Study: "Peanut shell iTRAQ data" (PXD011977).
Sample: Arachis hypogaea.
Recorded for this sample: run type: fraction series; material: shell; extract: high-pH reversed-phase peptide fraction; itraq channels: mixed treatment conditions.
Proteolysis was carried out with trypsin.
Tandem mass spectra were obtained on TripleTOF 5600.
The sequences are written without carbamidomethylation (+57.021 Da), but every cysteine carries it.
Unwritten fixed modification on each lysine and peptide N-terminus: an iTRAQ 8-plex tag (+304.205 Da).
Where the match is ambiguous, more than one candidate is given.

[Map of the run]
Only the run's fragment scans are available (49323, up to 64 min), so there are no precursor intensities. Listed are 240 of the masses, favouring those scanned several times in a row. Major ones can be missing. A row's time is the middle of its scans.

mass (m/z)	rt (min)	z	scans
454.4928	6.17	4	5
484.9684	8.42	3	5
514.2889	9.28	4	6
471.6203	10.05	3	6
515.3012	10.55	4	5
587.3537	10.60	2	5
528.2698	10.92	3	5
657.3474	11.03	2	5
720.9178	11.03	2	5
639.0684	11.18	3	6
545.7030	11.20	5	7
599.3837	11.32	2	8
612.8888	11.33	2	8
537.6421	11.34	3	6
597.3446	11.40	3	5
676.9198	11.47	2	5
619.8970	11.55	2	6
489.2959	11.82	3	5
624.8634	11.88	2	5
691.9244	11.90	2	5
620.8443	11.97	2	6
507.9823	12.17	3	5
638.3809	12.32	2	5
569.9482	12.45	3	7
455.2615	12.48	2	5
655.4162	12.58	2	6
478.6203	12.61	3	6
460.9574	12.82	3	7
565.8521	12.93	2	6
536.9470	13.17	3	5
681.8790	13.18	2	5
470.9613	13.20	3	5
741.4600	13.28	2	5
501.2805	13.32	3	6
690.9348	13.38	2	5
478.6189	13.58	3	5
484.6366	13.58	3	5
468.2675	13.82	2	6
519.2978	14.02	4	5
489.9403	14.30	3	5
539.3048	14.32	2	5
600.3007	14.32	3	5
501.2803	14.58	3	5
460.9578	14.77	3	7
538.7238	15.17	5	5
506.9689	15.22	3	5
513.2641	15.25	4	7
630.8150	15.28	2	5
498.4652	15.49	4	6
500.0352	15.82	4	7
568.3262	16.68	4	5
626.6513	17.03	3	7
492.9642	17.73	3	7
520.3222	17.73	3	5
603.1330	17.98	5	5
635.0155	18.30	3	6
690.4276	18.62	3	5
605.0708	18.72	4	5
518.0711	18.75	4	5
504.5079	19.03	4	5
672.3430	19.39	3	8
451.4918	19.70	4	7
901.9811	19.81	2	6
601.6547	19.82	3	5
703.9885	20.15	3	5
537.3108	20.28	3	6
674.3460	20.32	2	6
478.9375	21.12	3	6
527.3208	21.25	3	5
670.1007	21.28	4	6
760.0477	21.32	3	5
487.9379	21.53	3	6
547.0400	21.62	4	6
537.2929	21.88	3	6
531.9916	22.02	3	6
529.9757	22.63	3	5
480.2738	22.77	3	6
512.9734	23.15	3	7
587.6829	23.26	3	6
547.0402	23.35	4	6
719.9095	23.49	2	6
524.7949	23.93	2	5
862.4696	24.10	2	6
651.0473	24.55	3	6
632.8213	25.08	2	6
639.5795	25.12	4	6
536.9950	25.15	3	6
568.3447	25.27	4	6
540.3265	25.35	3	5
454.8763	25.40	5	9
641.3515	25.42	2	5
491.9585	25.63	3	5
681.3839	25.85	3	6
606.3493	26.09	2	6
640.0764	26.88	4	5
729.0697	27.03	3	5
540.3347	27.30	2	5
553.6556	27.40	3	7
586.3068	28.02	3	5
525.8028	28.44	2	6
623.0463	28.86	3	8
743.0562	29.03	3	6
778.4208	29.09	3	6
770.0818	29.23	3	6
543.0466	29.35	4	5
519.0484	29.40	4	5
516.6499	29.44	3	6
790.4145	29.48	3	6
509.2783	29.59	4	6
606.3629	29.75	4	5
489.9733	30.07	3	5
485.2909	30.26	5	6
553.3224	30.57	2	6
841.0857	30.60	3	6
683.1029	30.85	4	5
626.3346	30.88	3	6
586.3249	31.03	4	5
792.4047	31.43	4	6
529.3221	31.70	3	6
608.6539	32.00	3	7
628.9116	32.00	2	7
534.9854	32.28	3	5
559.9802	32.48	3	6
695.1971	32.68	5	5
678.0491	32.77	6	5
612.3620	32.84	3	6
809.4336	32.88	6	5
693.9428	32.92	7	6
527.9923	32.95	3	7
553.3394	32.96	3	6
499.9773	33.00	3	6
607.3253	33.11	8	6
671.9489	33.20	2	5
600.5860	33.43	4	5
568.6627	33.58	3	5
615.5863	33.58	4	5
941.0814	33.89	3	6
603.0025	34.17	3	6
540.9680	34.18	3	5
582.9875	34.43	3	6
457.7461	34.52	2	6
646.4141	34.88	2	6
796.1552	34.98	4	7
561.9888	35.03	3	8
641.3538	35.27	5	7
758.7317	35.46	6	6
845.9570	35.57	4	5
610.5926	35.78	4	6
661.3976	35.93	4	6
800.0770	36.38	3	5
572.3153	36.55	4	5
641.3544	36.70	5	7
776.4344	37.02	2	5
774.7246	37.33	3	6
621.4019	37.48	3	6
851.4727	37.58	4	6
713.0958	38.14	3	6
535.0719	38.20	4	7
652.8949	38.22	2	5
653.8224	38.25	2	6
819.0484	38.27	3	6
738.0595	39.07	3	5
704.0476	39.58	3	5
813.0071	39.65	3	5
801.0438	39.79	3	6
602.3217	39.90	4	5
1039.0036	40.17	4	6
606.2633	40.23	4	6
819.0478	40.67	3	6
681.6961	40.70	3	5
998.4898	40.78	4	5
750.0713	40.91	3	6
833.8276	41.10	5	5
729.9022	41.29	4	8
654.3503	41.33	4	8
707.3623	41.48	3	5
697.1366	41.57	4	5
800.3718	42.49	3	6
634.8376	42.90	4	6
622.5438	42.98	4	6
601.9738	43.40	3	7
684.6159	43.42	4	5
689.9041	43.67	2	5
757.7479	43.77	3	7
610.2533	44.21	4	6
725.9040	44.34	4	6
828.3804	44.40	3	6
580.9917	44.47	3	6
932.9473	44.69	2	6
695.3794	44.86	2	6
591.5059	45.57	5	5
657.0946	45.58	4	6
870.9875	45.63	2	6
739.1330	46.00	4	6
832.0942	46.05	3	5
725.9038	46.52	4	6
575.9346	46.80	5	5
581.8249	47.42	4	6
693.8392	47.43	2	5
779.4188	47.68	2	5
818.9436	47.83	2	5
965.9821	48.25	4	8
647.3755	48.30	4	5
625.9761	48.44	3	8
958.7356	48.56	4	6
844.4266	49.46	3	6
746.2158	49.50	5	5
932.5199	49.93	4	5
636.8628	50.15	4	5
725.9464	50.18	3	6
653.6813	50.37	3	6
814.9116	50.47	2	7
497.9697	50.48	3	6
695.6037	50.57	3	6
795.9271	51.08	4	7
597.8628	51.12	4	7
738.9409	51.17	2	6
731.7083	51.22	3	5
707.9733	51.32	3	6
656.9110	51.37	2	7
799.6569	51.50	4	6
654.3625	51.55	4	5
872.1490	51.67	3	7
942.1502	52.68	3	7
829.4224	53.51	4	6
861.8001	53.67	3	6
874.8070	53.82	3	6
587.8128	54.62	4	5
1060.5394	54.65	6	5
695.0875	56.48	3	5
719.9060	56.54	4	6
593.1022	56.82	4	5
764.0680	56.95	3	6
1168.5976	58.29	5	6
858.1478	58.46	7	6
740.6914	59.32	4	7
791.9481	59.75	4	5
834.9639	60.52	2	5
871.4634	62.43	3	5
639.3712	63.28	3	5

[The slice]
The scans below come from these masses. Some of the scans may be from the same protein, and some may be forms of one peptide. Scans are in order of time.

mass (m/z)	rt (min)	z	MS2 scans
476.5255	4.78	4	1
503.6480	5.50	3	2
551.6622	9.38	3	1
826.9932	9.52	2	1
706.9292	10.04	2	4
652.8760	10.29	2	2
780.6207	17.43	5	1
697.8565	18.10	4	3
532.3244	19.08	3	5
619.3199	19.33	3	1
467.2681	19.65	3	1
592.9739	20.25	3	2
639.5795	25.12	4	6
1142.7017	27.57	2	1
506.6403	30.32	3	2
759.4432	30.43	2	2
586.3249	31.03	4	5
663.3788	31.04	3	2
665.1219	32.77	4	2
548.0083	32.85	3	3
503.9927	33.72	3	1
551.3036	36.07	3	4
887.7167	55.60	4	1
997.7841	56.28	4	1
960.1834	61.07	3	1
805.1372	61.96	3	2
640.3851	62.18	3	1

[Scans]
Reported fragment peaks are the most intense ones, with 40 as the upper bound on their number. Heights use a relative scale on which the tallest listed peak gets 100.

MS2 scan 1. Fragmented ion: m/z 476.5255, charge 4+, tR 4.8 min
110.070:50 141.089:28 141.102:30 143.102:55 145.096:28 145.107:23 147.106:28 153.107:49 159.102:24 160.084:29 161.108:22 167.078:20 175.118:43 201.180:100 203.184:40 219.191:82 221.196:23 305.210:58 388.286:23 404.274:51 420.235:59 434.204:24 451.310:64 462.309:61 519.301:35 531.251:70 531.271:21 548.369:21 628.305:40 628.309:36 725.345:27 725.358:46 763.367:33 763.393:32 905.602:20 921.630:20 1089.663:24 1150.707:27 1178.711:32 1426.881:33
Proposed peptide: VSKPSAPPPSGDR 0.99
From: Acetyltransferase component of pyruvate dehydrogenase complex (Ahy_A09g045496, A0A445BMH1)
Peak annotations:
175.12: y1
434.20: y4
531.25: y5
628.31: y6
725.36: y7
404.27: b1
462.31: b3²⁺
905.60: b3-H2O
305.21: tag ion

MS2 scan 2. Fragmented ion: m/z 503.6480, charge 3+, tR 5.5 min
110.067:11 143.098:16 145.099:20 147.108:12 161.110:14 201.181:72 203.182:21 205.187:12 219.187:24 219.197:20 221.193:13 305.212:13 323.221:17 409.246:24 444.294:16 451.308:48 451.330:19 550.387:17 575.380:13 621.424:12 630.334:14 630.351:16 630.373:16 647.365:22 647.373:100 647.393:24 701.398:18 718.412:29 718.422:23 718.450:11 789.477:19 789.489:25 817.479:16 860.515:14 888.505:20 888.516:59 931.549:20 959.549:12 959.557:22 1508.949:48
Proposed peptide: RADAVAAVK 0.99
From: RRM domain-containing protein (Ahy_B08g094174, A0A444Y816)
Peak annotations:
550.39: y2
621.42: y3
647.37: b3
718.41: b4
817.48: b5
409.25: b5²⁺
888.52: b6
959.56: b7
630.35: b3-NH3
701.40: b4-NH3
789.49: a5
305.21: tag ion

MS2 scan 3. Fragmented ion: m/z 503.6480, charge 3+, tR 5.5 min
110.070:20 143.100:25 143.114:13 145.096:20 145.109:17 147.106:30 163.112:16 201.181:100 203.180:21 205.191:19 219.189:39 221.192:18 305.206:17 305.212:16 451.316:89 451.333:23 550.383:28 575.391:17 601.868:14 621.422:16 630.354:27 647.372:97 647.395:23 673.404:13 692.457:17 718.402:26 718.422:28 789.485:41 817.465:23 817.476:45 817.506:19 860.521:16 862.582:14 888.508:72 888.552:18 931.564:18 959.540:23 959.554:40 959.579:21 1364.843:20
The same precursor as scan 2 and at about the same time. Shared peaks include scan 2's b3, b4, b5, b6, b7, y2 and y3.
Proposed peptide: RADAVAAVK 0.99
From: RRM domain-containing protein (Ahy_B08g094174, A0A444Y816)
Peak annotations:
451.32: y1
550.38: y2
621.42: y3
692.46: y4
647.37: b3
718.42: b4
817.48: b5
888.51: b6
959.55: b7
959.58: y7-H2O
630.35: b3-NH3
789.49: a5
860.52: a6
305.21: tag ion

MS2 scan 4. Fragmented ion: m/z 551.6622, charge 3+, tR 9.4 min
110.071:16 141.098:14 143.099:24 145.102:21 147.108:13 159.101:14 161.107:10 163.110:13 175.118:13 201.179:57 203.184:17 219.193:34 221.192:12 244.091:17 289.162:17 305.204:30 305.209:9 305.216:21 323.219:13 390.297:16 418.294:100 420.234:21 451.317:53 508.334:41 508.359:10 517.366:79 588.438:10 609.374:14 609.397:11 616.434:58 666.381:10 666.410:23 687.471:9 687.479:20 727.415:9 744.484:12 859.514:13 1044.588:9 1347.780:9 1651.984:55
Proposed peptide: IVVAGDQGTGK 0.99
From: Mitochondrial Rho GTPase (Ahy_A09g044635, A0A445BKG6)
Peak annotations:
451.32: y1
508.33: y2
609.40: y3
666.41: y4
418.29: b1
517.37: b2
616.43: b3
687.47: b4
744.48: b5
859.51: b6
1044.59: b8
390.30: a1
588.44: a3
244.09: int DQ
305.21: tag ion

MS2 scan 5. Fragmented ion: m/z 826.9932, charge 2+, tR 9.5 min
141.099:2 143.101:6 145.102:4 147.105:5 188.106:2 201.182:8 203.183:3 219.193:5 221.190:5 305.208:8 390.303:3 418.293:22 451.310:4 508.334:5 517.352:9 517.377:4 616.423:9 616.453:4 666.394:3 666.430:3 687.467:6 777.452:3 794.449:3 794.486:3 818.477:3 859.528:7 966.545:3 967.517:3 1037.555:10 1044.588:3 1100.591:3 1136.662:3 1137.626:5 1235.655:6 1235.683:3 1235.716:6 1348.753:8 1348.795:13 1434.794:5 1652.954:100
Same neutral mass as scan 4, in a different charge state and at about the same time. Shared peaks include that scan's b1, b3, b4, b6, b8, y1, y2 and y4.
Proposed peptide: IVVAGDQGTGK 0.99
From: Mitochondrial Rho GTPase (Ahy_A09g044635, A0A445BKG6)
Peak annotations:
451.31: y1
508.33: y2
666.39: y4
794.45: y5
1037.56: y8
1235.68: y10
418.29: b1
517.35: b2
616.42: b3
687.47: b4
859.53: b6
1044.59: b8
777.45: y5-NH3
390.30: a1
818.48: parent-NH3²⁺
1652.95: parent
305.21: tag ion

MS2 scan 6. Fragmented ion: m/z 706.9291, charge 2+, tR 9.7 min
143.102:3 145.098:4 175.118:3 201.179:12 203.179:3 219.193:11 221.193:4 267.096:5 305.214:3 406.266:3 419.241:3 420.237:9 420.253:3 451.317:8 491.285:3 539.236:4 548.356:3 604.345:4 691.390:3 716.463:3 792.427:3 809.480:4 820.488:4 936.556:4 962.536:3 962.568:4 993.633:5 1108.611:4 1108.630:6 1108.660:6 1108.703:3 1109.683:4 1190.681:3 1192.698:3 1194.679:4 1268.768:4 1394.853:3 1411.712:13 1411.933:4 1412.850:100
Proposed peptide: DALSTVAK 0.90
From: GB1/RHD3-type G domain-containing protein (Ahy_A03g011504, A0A445DQX3)
Peak annotations:
451.32: y1
993.63: y7
420.24: b1
491.29: b2
691.39: b4
792.43: b5
962.54: b7
1412.85: parent
305.21: tag ion

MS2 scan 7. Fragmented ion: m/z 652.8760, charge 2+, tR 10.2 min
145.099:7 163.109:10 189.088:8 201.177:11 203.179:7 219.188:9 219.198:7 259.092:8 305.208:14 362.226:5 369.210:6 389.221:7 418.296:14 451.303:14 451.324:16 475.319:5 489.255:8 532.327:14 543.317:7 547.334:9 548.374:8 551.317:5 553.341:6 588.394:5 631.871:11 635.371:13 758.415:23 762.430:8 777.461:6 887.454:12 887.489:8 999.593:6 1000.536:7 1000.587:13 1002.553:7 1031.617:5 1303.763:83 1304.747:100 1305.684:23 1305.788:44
Proposed peptide: LAGSEASPIR 0.40 or something unlisted 0.60
From: Putative cyclase family protein (C0L2U1), if the peptide is right
Peak annotations:
543.32: y5
887.45: y9
418.30: b1
762.43: b5
1304.75: parent

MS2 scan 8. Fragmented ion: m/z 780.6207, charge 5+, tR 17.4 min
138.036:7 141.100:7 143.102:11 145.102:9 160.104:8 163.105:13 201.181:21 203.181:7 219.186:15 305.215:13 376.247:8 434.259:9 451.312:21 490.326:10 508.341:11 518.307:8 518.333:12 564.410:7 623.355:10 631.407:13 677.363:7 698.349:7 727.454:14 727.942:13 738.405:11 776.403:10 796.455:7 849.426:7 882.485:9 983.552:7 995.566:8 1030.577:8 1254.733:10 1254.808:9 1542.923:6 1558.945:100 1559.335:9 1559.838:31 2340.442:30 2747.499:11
Proposed peptide: EQDVSLGANKFPERQPIGTAAQSQDDGK 0.90
From: Aquaporin (Ahy_A10g049717, A0A445B7S0)
Peak annotations:
451.31: y1
508.34: y2
623.36: y3
738.41: y4
434.26: b1
776.40: b4
2747.50: b20
849.43: y5-NH3
305.22: tag ion

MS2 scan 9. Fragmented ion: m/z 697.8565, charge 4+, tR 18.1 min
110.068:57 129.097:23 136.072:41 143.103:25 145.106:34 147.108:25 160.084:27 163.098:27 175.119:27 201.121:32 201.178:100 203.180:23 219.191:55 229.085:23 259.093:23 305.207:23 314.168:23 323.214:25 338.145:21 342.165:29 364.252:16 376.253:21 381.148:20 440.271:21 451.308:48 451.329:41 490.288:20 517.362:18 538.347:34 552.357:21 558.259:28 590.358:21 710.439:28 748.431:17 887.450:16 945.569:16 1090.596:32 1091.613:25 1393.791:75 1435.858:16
Proposed peptide: no peptide assigned

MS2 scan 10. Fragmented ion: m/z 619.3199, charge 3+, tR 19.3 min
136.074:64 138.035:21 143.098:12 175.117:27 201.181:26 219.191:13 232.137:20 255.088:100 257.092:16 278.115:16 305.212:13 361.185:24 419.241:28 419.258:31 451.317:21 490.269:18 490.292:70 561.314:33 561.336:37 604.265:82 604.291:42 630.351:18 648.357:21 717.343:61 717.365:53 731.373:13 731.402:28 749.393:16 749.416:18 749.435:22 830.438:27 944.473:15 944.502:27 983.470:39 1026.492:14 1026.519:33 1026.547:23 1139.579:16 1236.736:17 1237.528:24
Proposed peptide: NAASTYNILNEEGR 0.99
From: NADH dehydrogenase [ubiquinone] 1 alpha subcomplex assembly factor 3 (Ahy_B09g095521, A0A444XEE8)
Peak annotations:
175.12: y1
232.14: y2
361.19: y3
604.27: y5
717.34: y6
830.44: y7
944.47: y8
419.26: b1
490.29: b2
561.34: b3
648.36: b4
749.42: b5
1026.52: b7
1139.58: b8
630.35: b4-H2O
731.40: b5-H2O
278.12: int YN
136.07: imm(Y)
305.21: tag ion

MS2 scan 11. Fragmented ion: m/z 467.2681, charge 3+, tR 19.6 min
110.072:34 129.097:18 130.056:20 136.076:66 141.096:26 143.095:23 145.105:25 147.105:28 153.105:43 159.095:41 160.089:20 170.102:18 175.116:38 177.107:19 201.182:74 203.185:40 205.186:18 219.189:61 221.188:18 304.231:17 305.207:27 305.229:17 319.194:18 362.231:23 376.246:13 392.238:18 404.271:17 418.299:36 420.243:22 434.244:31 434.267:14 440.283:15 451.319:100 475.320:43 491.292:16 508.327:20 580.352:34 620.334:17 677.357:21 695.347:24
Proposed peptide: none found

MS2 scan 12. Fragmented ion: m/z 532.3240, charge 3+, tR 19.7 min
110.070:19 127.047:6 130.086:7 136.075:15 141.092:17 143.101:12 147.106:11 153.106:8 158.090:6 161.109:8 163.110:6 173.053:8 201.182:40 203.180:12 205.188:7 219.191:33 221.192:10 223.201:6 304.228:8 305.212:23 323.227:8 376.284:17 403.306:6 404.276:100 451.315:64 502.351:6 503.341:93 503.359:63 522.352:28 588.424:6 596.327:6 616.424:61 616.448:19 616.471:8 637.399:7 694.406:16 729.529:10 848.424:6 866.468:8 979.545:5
Proposed peptide: VVILGDGN[Deamidated]AK 0.95
From: NmrA-like domain-containing protein (Ahy_A07g036280, A0A445CFR2)
Peak annotations:
451.32: y1
522.35: y2
694.41: y4
866.47: y6
979.55: y7
404.28: b1
503.34: b2
616.42: b3
729.53: b4
848.42: y6-H2O
376.28: a1
588.42: a3
173.05: int GD
305.21: tag ion

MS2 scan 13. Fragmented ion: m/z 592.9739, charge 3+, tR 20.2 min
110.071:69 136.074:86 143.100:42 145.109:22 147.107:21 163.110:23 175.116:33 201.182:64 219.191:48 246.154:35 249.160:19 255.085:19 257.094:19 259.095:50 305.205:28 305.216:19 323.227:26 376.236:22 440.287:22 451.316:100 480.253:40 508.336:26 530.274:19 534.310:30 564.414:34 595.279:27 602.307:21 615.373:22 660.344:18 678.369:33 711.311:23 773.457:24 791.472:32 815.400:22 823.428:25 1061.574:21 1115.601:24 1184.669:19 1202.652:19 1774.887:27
Proposed peptide: GASASIYLDN[Deamidated]AAYR 0.35 or GASASIYIDN[Deamidated]AAYR 0.35 or something unlisted 0.30
Mass alone cannot separate the I and L versions.
From: Nucleoside phosphorylase domain-containing protein (Ahy_A10g048179, A0A445B4I7), if the peptide is right
Peak annotations (top candidate):
175.12: y1
480.25: y4
595.28: y5
678.37: b5
136.07: imm(Y)

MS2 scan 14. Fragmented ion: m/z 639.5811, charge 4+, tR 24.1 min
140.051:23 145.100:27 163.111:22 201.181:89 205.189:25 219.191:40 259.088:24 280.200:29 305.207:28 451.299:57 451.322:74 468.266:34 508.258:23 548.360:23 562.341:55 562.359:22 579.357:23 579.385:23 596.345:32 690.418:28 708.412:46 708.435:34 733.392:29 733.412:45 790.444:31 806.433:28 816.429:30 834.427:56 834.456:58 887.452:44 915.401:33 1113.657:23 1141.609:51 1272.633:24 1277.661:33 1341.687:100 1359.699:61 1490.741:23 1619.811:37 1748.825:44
Proposed peptide: YQHTPPIMSMEEVEQK 0.99
From: Methyltransferase type 11 domain-containing protein (Ahy_A06g026880, A0A445CM06)
Peak annotations:
451.32: y1
579.39: y2
708.41: y3
596.35: b2
733.39: b3
834.43: b4
1141.61: b7
1359.70: b9
1490.74: b10
1619.81: b11
1748.83: b12
562.36: y2-NH3
690.42: y3-H2O
816.43: b4-H2O
1341.69: b9-H2O

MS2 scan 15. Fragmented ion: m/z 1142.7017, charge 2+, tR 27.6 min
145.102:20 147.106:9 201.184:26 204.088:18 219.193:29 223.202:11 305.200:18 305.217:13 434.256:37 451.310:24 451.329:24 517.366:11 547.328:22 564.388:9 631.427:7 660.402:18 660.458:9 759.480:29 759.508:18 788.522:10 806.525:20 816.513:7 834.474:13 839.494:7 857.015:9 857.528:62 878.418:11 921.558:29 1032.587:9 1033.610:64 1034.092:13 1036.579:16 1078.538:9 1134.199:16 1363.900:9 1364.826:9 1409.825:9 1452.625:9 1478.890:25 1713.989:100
Proposed peptide: ELLVGKDDELLK 0.99
From: NAD(P)-binding domain-containing protein (Ahy_A04g019770, A0A445DGI7)
Peak annotations:
451.31: y1
806.53: y4
921.56: y5
1036.58: y6
434.26: b1
759.48: b4
816.51: b5
1478.89: b8
660.46: y3-NH3
788.52: y4-H2O
1134.20: parent-NH3²⁺

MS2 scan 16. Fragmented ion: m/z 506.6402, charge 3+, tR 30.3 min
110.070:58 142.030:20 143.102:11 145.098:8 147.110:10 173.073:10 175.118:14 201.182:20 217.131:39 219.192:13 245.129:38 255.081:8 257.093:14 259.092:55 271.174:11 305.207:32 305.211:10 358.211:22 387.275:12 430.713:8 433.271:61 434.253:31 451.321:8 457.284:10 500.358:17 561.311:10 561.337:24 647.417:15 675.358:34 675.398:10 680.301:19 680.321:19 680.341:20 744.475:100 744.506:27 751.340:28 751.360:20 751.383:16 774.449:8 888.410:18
Proposed peptide: QQNVPFIVIR 0.99
From: Nucleoside phosphorylase domain-containing protein (Ahy_A10g048179, A0A445B4I7)
Peak annotations:
175.12: y1
387.28: y3
500.36: y4
647.42: y5
744.48: y6
433.27: b1
561.34: b2
774.45: b4
271.17: y2-NH3
358.21: int PFI
457.28: int VPFI
305.21: tag ion

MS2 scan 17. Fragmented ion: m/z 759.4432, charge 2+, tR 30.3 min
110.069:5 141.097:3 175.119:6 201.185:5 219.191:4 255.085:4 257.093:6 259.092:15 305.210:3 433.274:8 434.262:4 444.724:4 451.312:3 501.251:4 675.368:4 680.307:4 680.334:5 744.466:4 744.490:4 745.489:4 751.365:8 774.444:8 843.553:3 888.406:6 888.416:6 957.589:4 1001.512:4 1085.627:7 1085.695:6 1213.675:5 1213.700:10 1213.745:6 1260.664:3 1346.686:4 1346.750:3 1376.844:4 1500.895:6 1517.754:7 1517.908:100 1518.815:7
Same neutral mass as scan 16, in a different charge state and at about the same time. Recurring here: scan 16's b1, b4, y1 and y6.
Proposed peptide: QQNVPFIVIR 0.90
From: Nucleoside phosphorylase domain-containing protein (Ahy_A10g048179, A0A445B4I7)
Peak annotations:
175.12: y1
744.47: y6
843.55: y7
957.59: y8
1085.63: y9
433.27: b1
675.37: b3
774.44: b4
1213.70: b8-NH3
1517.91: parent

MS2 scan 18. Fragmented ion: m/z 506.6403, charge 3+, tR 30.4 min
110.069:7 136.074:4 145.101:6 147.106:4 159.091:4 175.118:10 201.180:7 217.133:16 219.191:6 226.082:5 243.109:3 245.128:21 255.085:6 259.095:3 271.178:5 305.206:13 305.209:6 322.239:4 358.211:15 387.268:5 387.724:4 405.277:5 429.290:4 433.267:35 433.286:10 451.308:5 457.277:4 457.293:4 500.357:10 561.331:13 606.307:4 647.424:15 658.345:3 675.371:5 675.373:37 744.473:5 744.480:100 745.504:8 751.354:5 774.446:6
The same precursor as scan 16 and at about the same time. The peaks in common include scan 16's b1, b2, b4, y1, y3, y4, y5 and y6.
Proposed peptide: QQNVPFIVIR 0.99
From: Nucleoside phosphorylase domain-containing protein (Ahy_A10g048179, A0A445B4I7)
Peak annotations:
175.12: y1
387.27: y3
500.36: y4
647.42: y5
744.47: y6
433.27: b1
561.33: b2
675.37: b3
774.45: b4
271.18: y2-NH3
658.35: b3-NH3
405.28: a1
358.21: int PFI

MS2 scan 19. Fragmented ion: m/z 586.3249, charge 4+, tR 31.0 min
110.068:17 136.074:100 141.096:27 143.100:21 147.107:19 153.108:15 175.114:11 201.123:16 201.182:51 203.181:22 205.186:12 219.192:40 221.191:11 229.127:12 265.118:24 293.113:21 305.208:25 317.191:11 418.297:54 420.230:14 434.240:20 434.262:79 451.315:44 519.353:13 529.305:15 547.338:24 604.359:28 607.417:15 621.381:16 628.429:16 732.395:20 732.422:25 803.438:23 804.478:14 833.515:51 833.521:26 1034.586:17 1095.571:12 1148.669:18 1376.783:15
Proposed peptide: ELGQAYEVLSDPEKR 0.99
From: Uncharacterized protein (Ahy_A02g009494, A0A445EH67)
Peak annotations:
607.42: y2
833.52: y4
1148.67: y7
1376.78: y9
434.26: b1
547.34: b2
604.36: b3
732.42: b4
1095.57: b7
519.35: a2
136.07: imm(Y)

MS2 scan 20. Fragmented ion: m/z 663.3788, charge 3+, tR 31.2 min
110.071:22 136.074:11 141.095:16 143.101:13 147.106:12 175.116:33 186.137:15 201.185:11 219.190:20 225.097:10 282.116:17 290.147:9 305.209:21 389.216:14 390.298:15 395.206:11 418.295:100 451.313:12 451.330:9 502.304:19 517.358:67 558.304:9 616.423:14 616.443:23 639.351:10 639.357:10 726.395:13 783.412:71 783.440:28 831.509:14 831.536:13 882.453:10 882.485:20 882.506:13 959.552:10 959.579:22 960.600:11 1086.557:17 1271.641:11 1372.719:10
Proposed peptide: IVVTGGAGFVGSHLVDR 0.99
From: UDP-glucuronate decarboxylase (Ahy_A02g005030, A0A445E5X8)
Peak annotations:
175.12: y1
290.15: y2
389.22: y3
502.30: y4
639.36: y5
726.40: y6
783.41: y7
882.49: y8
1086.56: y10
1271.64: y13
1372.72: y14
418.30: b1
517.36: b2
616.44: b3
831.54: b6
959.58: b8
390.30: a1
225.10: int SH
395.21: int GSHL
110.07: imm(H)

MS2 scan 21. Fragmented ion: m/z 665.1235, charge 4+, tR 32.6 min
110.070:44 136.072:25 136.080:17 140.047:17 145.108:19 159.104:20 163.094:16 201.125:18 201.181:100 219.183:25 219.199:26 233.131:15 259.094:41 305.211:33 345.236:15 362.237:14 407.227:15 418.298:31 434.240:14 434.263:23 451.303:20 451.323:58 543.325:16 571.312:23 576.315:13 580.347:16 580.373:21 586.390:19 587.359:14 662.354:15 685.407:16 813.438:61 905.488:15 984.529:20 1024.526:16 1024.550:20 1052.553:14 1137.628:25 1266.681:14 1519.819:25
Proposed peptide: EHLEPNLEGLTVEQAIEK 0.90
From: Lipoxygenase (Ahy_B08g094358, A0A444Y8X9)
Peak annotations:
451.32: y1
580.37: y2
434.26: b1
571.31: b2
813.44: b4
407.23: b4²⁺
1024.53: b6
1137.63: b7
1266.68: b8
662.35: b9²⁺
1519.82: b11-H2O
543.33: a2
110.07: imm(H)

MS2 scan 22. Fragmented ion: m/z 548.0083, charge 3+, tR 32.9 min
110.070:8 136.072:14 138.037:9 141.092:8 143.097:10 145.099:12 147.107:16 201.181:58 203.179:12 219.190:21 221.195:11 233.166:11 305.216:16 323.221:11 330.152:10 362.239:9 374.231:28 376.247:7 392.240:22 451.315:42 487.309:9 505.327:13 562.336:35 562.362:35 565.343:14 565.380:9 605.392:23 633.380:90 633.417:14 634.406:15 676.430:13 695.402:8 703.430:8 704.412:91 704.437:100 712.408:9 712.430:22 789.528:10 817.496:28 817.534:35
Proposed peptide: SLGAAIIFNK 0.99
From: Aquaporin (Ahy_A10g049717, A0A445B7S0)
Peak annotations:
451.32: y1
565.34: y2
712.43: y3
392.24: b1
505.33: b2
562.34: b3
633.38: b4
704.41: b5
817.50: b6
695.40: y3-NH3
487.31: b2-H2O

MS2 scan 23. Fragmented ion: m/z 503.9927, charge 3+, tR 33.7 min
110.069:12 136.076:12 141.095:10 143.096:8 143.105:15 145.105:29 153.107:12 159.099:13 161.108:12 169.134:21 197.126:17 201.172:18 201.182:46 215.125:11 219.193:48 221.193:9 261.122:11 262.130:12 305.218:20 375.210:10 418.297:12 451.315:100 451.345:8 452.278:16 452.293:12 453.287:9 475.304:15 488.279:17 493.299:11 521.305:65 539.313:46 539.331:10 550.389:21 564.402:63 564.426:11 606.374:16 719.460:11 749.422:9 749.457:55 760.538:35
Proposed peptide: FSPLPVLK isolated at M+1 0.98
From: Lipoxygenase (Ahy_B08g094358, A0A444Y8X9)
Peak annotations:
451.32: y1
564.40: y2
760.54: y4
452.28: b1
539.31: b2
749.46: b4
521.31: b2-H2O

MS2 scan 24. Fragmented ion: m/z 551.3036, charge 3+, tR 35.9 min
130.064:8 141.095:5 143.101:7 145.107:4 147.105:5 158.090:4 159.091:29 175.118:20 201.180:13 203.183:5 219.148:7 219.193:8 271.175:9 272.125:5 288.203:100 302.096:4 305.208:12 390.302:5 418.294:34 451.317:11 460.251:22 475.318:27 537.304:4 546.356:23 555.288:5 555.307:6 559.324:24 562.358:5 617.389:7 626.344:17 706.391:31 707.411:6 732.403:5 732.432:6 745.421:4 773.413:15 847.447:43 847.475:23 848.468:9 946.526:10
Proposed peptide: IGAADDVFVGDIR 0.99
From: NAD(P)-binding domain-containing protein (Ahy_A04g019770, A0A445DGI7)
Peak annotations:
175.12: y1
288.20: y2
460.25: y4
559.32: y5
706.39: y6
418.29: b1
475.32: b2
546.36: b3
617.39: b4
732.43: b5
847.45: b6
946.53: b7
158.09: y1-NH3
271.18: y2-NH3
390.30: a1
272.13: int VGD
302.10: int ADD

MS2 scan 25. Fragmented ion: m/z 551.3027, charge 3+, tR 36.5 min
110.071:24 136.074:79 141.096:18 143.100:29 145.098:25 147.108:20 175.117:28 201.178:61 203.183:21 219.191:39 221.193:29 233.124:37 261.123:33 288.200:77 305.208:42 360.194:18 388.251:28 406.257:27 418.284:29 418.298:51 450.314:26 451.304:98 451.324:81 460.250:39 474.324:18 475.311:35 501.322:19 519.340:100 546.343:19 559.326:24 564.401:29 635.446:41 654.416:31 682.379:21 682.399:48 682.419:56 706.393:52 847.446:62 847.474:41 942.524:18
The same precursor as scan 24. Recurring here: scan 24's b1, b2, b6, y1, y2, y4, y5 and y6.
Proposed peptide: IGAADDVFVGDIR 0.99
From: NAD(P)-binding domain-containing protein (Ahy_A04g019770, A0A445DGI7)
Peak annotations:
175.12: y1
288.20: y2
460.25: y4
559.33: y5
706.39: y6
418.30: b1
475.31: b2
847.45: b6

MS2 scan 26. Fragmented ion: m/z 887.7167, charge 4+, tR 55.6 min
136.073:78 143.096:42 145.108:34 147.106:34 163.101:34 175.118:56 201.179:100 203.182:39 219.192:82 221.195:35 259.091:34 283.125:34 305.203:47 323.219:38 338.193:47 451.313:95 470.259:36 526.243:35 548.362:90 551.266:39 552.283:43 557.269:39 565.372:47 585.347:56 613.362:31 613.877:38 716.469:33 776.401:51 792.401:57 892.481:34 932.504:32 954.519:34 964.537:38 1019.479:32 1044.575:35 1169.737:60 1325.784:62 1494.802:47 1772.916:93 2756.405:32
Proposed peptide: no confident match

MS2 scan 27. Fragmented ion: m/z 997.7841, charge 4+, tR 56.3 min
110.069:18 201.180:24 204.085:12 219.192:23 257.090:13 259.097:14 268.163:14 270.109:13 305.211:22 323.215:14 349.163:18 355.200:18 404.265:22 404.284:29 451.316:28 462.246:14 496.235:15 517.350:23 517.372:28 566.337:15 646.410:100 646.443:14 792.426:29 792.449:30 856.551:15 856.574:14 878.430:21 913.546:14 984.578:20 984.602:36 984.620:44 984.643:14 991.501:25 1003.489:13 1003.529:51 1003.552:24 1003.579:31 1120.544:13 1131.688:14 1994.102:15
Proposed peptide: VLEPLGAFTTGSQFLEPDGLFPNHIPNPEDK 0.90
From: phosphoglucomutase (alpha-D-glucose-1,6-bisphosphate-dependent) (Ahy_A09g041484, A0A445BCX8)
Peak annotations:
451.32: y1
566.34: y2
792.45: y4
1003.53: y6
404.28: b1
517.37: b2
646.41: b3
856.55: b5
984.60: b7
1131.69: b8
270.11: int PDG
349.16: int PNH
462.25: int PNHI
496.24: int FPNH
110.07: imm(H)

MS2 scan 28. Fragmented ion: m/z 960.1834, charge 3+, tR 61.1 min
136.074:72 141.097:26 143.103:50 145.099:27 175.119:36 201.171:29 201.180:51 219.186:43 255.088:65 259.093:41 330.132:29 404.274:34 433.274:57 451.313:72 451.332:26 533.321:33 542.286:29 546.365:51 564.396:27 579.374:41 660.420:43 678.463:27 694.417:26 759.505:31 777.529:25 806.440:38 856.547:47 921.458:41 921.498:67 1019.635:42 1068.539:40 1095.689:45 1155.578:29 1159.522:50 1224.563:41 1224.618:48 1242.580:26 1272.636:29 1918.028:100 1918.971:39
Proposed peptide: QIMEDFSSVAEELGFNVNLK 0.99
From: Nicalin (Ahy_B03g068667, A0A445AAF9)
Peak annotations:
451.31: y1
564.40: y2
777.53: y4
433.27: b1
546.37: b2
806.44: b4
921.46: b5
1068.54: b6
1155.58: b7
1242.58: b8
759.51: y4-H2O
1224.56: b8-H2O
330.13: int AEE

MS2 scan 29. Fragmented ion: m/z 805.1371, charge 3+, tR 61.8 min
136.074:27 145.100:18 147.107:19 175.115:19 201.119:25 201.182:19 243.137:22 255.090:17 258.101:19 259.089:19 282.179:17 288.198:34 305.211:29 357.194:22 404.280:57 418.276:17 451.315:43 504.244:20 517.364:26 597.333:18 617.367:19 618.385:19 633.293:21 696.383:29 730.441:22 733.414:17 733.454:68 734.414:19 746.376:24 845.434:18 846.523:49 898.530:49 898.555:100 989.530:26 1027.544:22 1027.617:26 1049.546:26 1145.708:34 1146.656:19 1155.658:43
Proposed peptide: VLTDLIEGLQEPALSLELR 0.99
From: phosphoglucomutase (alpha-D-glucose-1,6-bisphosphate-dependent) (Ahy_A09g041484, A0A445BCX8)
Peak annotations:
288.20: y2
617.37: y5
730.44: y6
898.53: y8
1155.66: y10
404.28: b1
517.36: b2
733.45: b4
846.52: b5
282.18: int PAL
305.21: tag ion

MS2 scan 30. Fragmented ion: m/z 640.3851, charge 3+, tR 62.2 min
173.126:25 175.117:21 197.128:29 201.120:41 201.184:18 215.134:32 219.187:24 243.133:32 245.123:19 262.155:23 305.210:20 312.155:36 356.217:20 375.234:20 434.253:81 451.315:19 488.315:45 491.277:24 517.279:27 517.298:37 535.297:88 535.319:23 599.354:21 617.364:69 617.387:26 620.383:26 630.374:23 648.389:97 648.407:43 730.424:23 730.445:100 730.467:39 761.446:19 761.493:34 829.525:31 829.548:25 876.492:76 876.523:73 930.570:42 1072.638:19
Proposed peptide: ETLIDLTVIEILSR 0.99
From: Lipoxygenase (Ahy_B08g094358, A0A444Y8X9)
Peak annotations:
175.12: y1
262.16: y2
375.23: y3
488.32: y4
617.36: y5
730.45: y6
829.53: y7
930.57: y8
434.25: b1
535.30: b2
648.39: b3
876.49: b5
245.12: y2-NH3
599.35: y5-H2O
517.30: b2-H2O
630.37: b3-H2O
1072.64: b7-H2O
620.38: a3
243.13: int IE
356.22: int IEI
305.21: tag ion

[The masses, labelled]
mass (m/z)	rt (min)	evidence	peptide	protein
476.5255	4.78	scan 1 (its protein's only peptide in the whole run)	VSKPSAPPPSGDR	Acetyltransferase component of pyruvate dehydrogenase complex (A0A445BMH1) (rests on one peptide)
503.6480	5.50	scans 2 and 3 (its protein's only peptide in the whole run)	RADAVAAVK	RRM domain-containing protein (A0A444Y816) (rests on one peptide)
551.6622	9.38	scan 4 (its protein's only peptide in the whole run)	IVVAGDQGTGK	Mitochondrial Rho GTPase (A0A445BKG6) (rests on one peptide)
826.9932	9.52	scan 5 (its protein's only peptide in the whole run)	IVVAGDQGTGK	Mitochondrial Rho GTPase (A0A445BKG6) (rests on one peptide)
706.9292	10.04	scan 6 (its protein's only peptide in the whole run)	DALSTVAK	GB1/RHD3-type G domain-containing protein (A0A445DQX3) (rests on one peptide)
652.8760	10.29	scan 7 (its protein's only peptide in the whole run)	LAGSEASPIR (only a guess)	Putative cyclase family protein (C0L2U1), if the peptide is right (rests on one peptide)
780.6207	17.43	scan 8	EQDVSLGANKFPERQPIGTAAQSQDDGK	Aquaporin (A0A445B7S0)
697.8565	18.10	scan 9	unassigned	-
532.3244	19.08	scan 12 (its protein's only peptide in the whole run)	VVILGDGN[Deamidated]AK	NmrA-like domain-containing protein (A0A445CFR2) (rests on one peptide)
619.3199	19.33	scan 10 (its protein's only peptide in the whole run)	NAASTYNILNEEGR	NADH dehydrogenase [ubiquinone] 1 alpha subcomplex assembly factor 3 (A0A444XEE8) (rests on one peptide)
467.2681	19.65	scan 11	unassigned	-
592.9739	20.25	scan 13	GASASIYLDN[Deamidated]AAYR (only a guess)	Nucleoside phosphorylase domain-containing protein (A0A445B4I7), if the peptide is right
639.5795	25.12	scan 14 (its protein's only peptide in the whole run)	YQHTPPIMSMEEVEQK	Methyltransferase type 11 domain-containing protein (A0A445CM06) (rests on one peptide)
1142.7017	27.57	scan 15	ELLVGKDDELLK	NAD(P)-binding domain-containing protein (A0A445DGI7)
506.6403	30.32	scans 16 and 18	QQNVPFIVIR	Nucleoside phosphorylase domain-containing protein (A0A445B4I7)
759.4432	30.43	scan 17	QQNVPFIVIR	Nucleoside phosphorylase domain-containing protein (A0A445B4I7)
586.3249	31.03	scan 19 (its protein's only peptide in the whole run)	ELGQAYEVLSDPEKR	Uncharacterized protein (A0A445EH67) (rests on one peptide)
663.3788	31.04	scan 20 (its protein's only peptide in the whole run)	IVVTGGAGFVGSHLVDR	UDP-glucuronate decarboxylase (A0A445E5X8) (rests on one peptide)
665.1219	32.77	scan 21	EHLEPNLEGLTVEQAIEK	Lipoxygenase (A0A444Y8X9)
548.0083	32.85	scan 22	SLGAAIIFNK	Aquaporin (A0A445B7S0)
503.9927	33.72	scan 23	FSPLPVLK isolated at M+1	Lipoxygenase (A0A444Y8X9)
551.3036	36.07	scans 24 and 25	IGAADDVFVGDIR	NAD(P)-binding domain-containing protein (A0A445DGI7)
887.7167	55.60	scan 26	unassigned	-
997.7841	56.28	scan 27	VLEPLGAFTTGSQFLEPDGLFPNHIPNPEDK	phosphoglucomutase (alpha-D-glucose-1,6-bisphosphate-dependent) (A0A445BCX8)
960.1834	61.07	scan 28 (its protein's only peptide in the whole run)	QIMEDFSSVAEELGFNVNLK	Nicalin (A0A445AAF9) (rests on one peptide)
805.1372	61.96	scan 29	VLTDLIEGLQEPALSLELR	phosphoglucomutase (alpha-D-glucose-1,6-bisphosphate-dependent) (A0A445BCX8)
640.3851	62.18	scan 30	ETLIDLTVIEILSR	Lipoxygenase (A0A444Y8X9)

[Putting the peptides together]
- Scans 8 and 22: 2 peptides of Aquaporin (Ahy_A10g049717, A0A445B7S0). These scans cover residues 5-32 and 243-252 of its 289 residues.
- Scans 15, 24 and 25: 2 peptides of NAD(P)-binding domain-containing protein (Ahy_A04g019770, A0A445DGI7). These scans cover residues 110-122 and 699-710 of its 826 residues.
- Scans 21, 23 and 30: 3 peptides of Lipoxygenase (Ahy_B08g094358, A0A444Y8X9). These scans cover residues 330-337, 409-426 and 767-780 of its 863 residues.
- Scans 27 and 29: 2 peptides of phosphoglucomutase (alpha-D-glucose-1,6-bisphosphate-dependent) (Ahy_A09g041484, A0A445BCX8). These scans cover residues 320-350 and 502-520 of its 654 residues.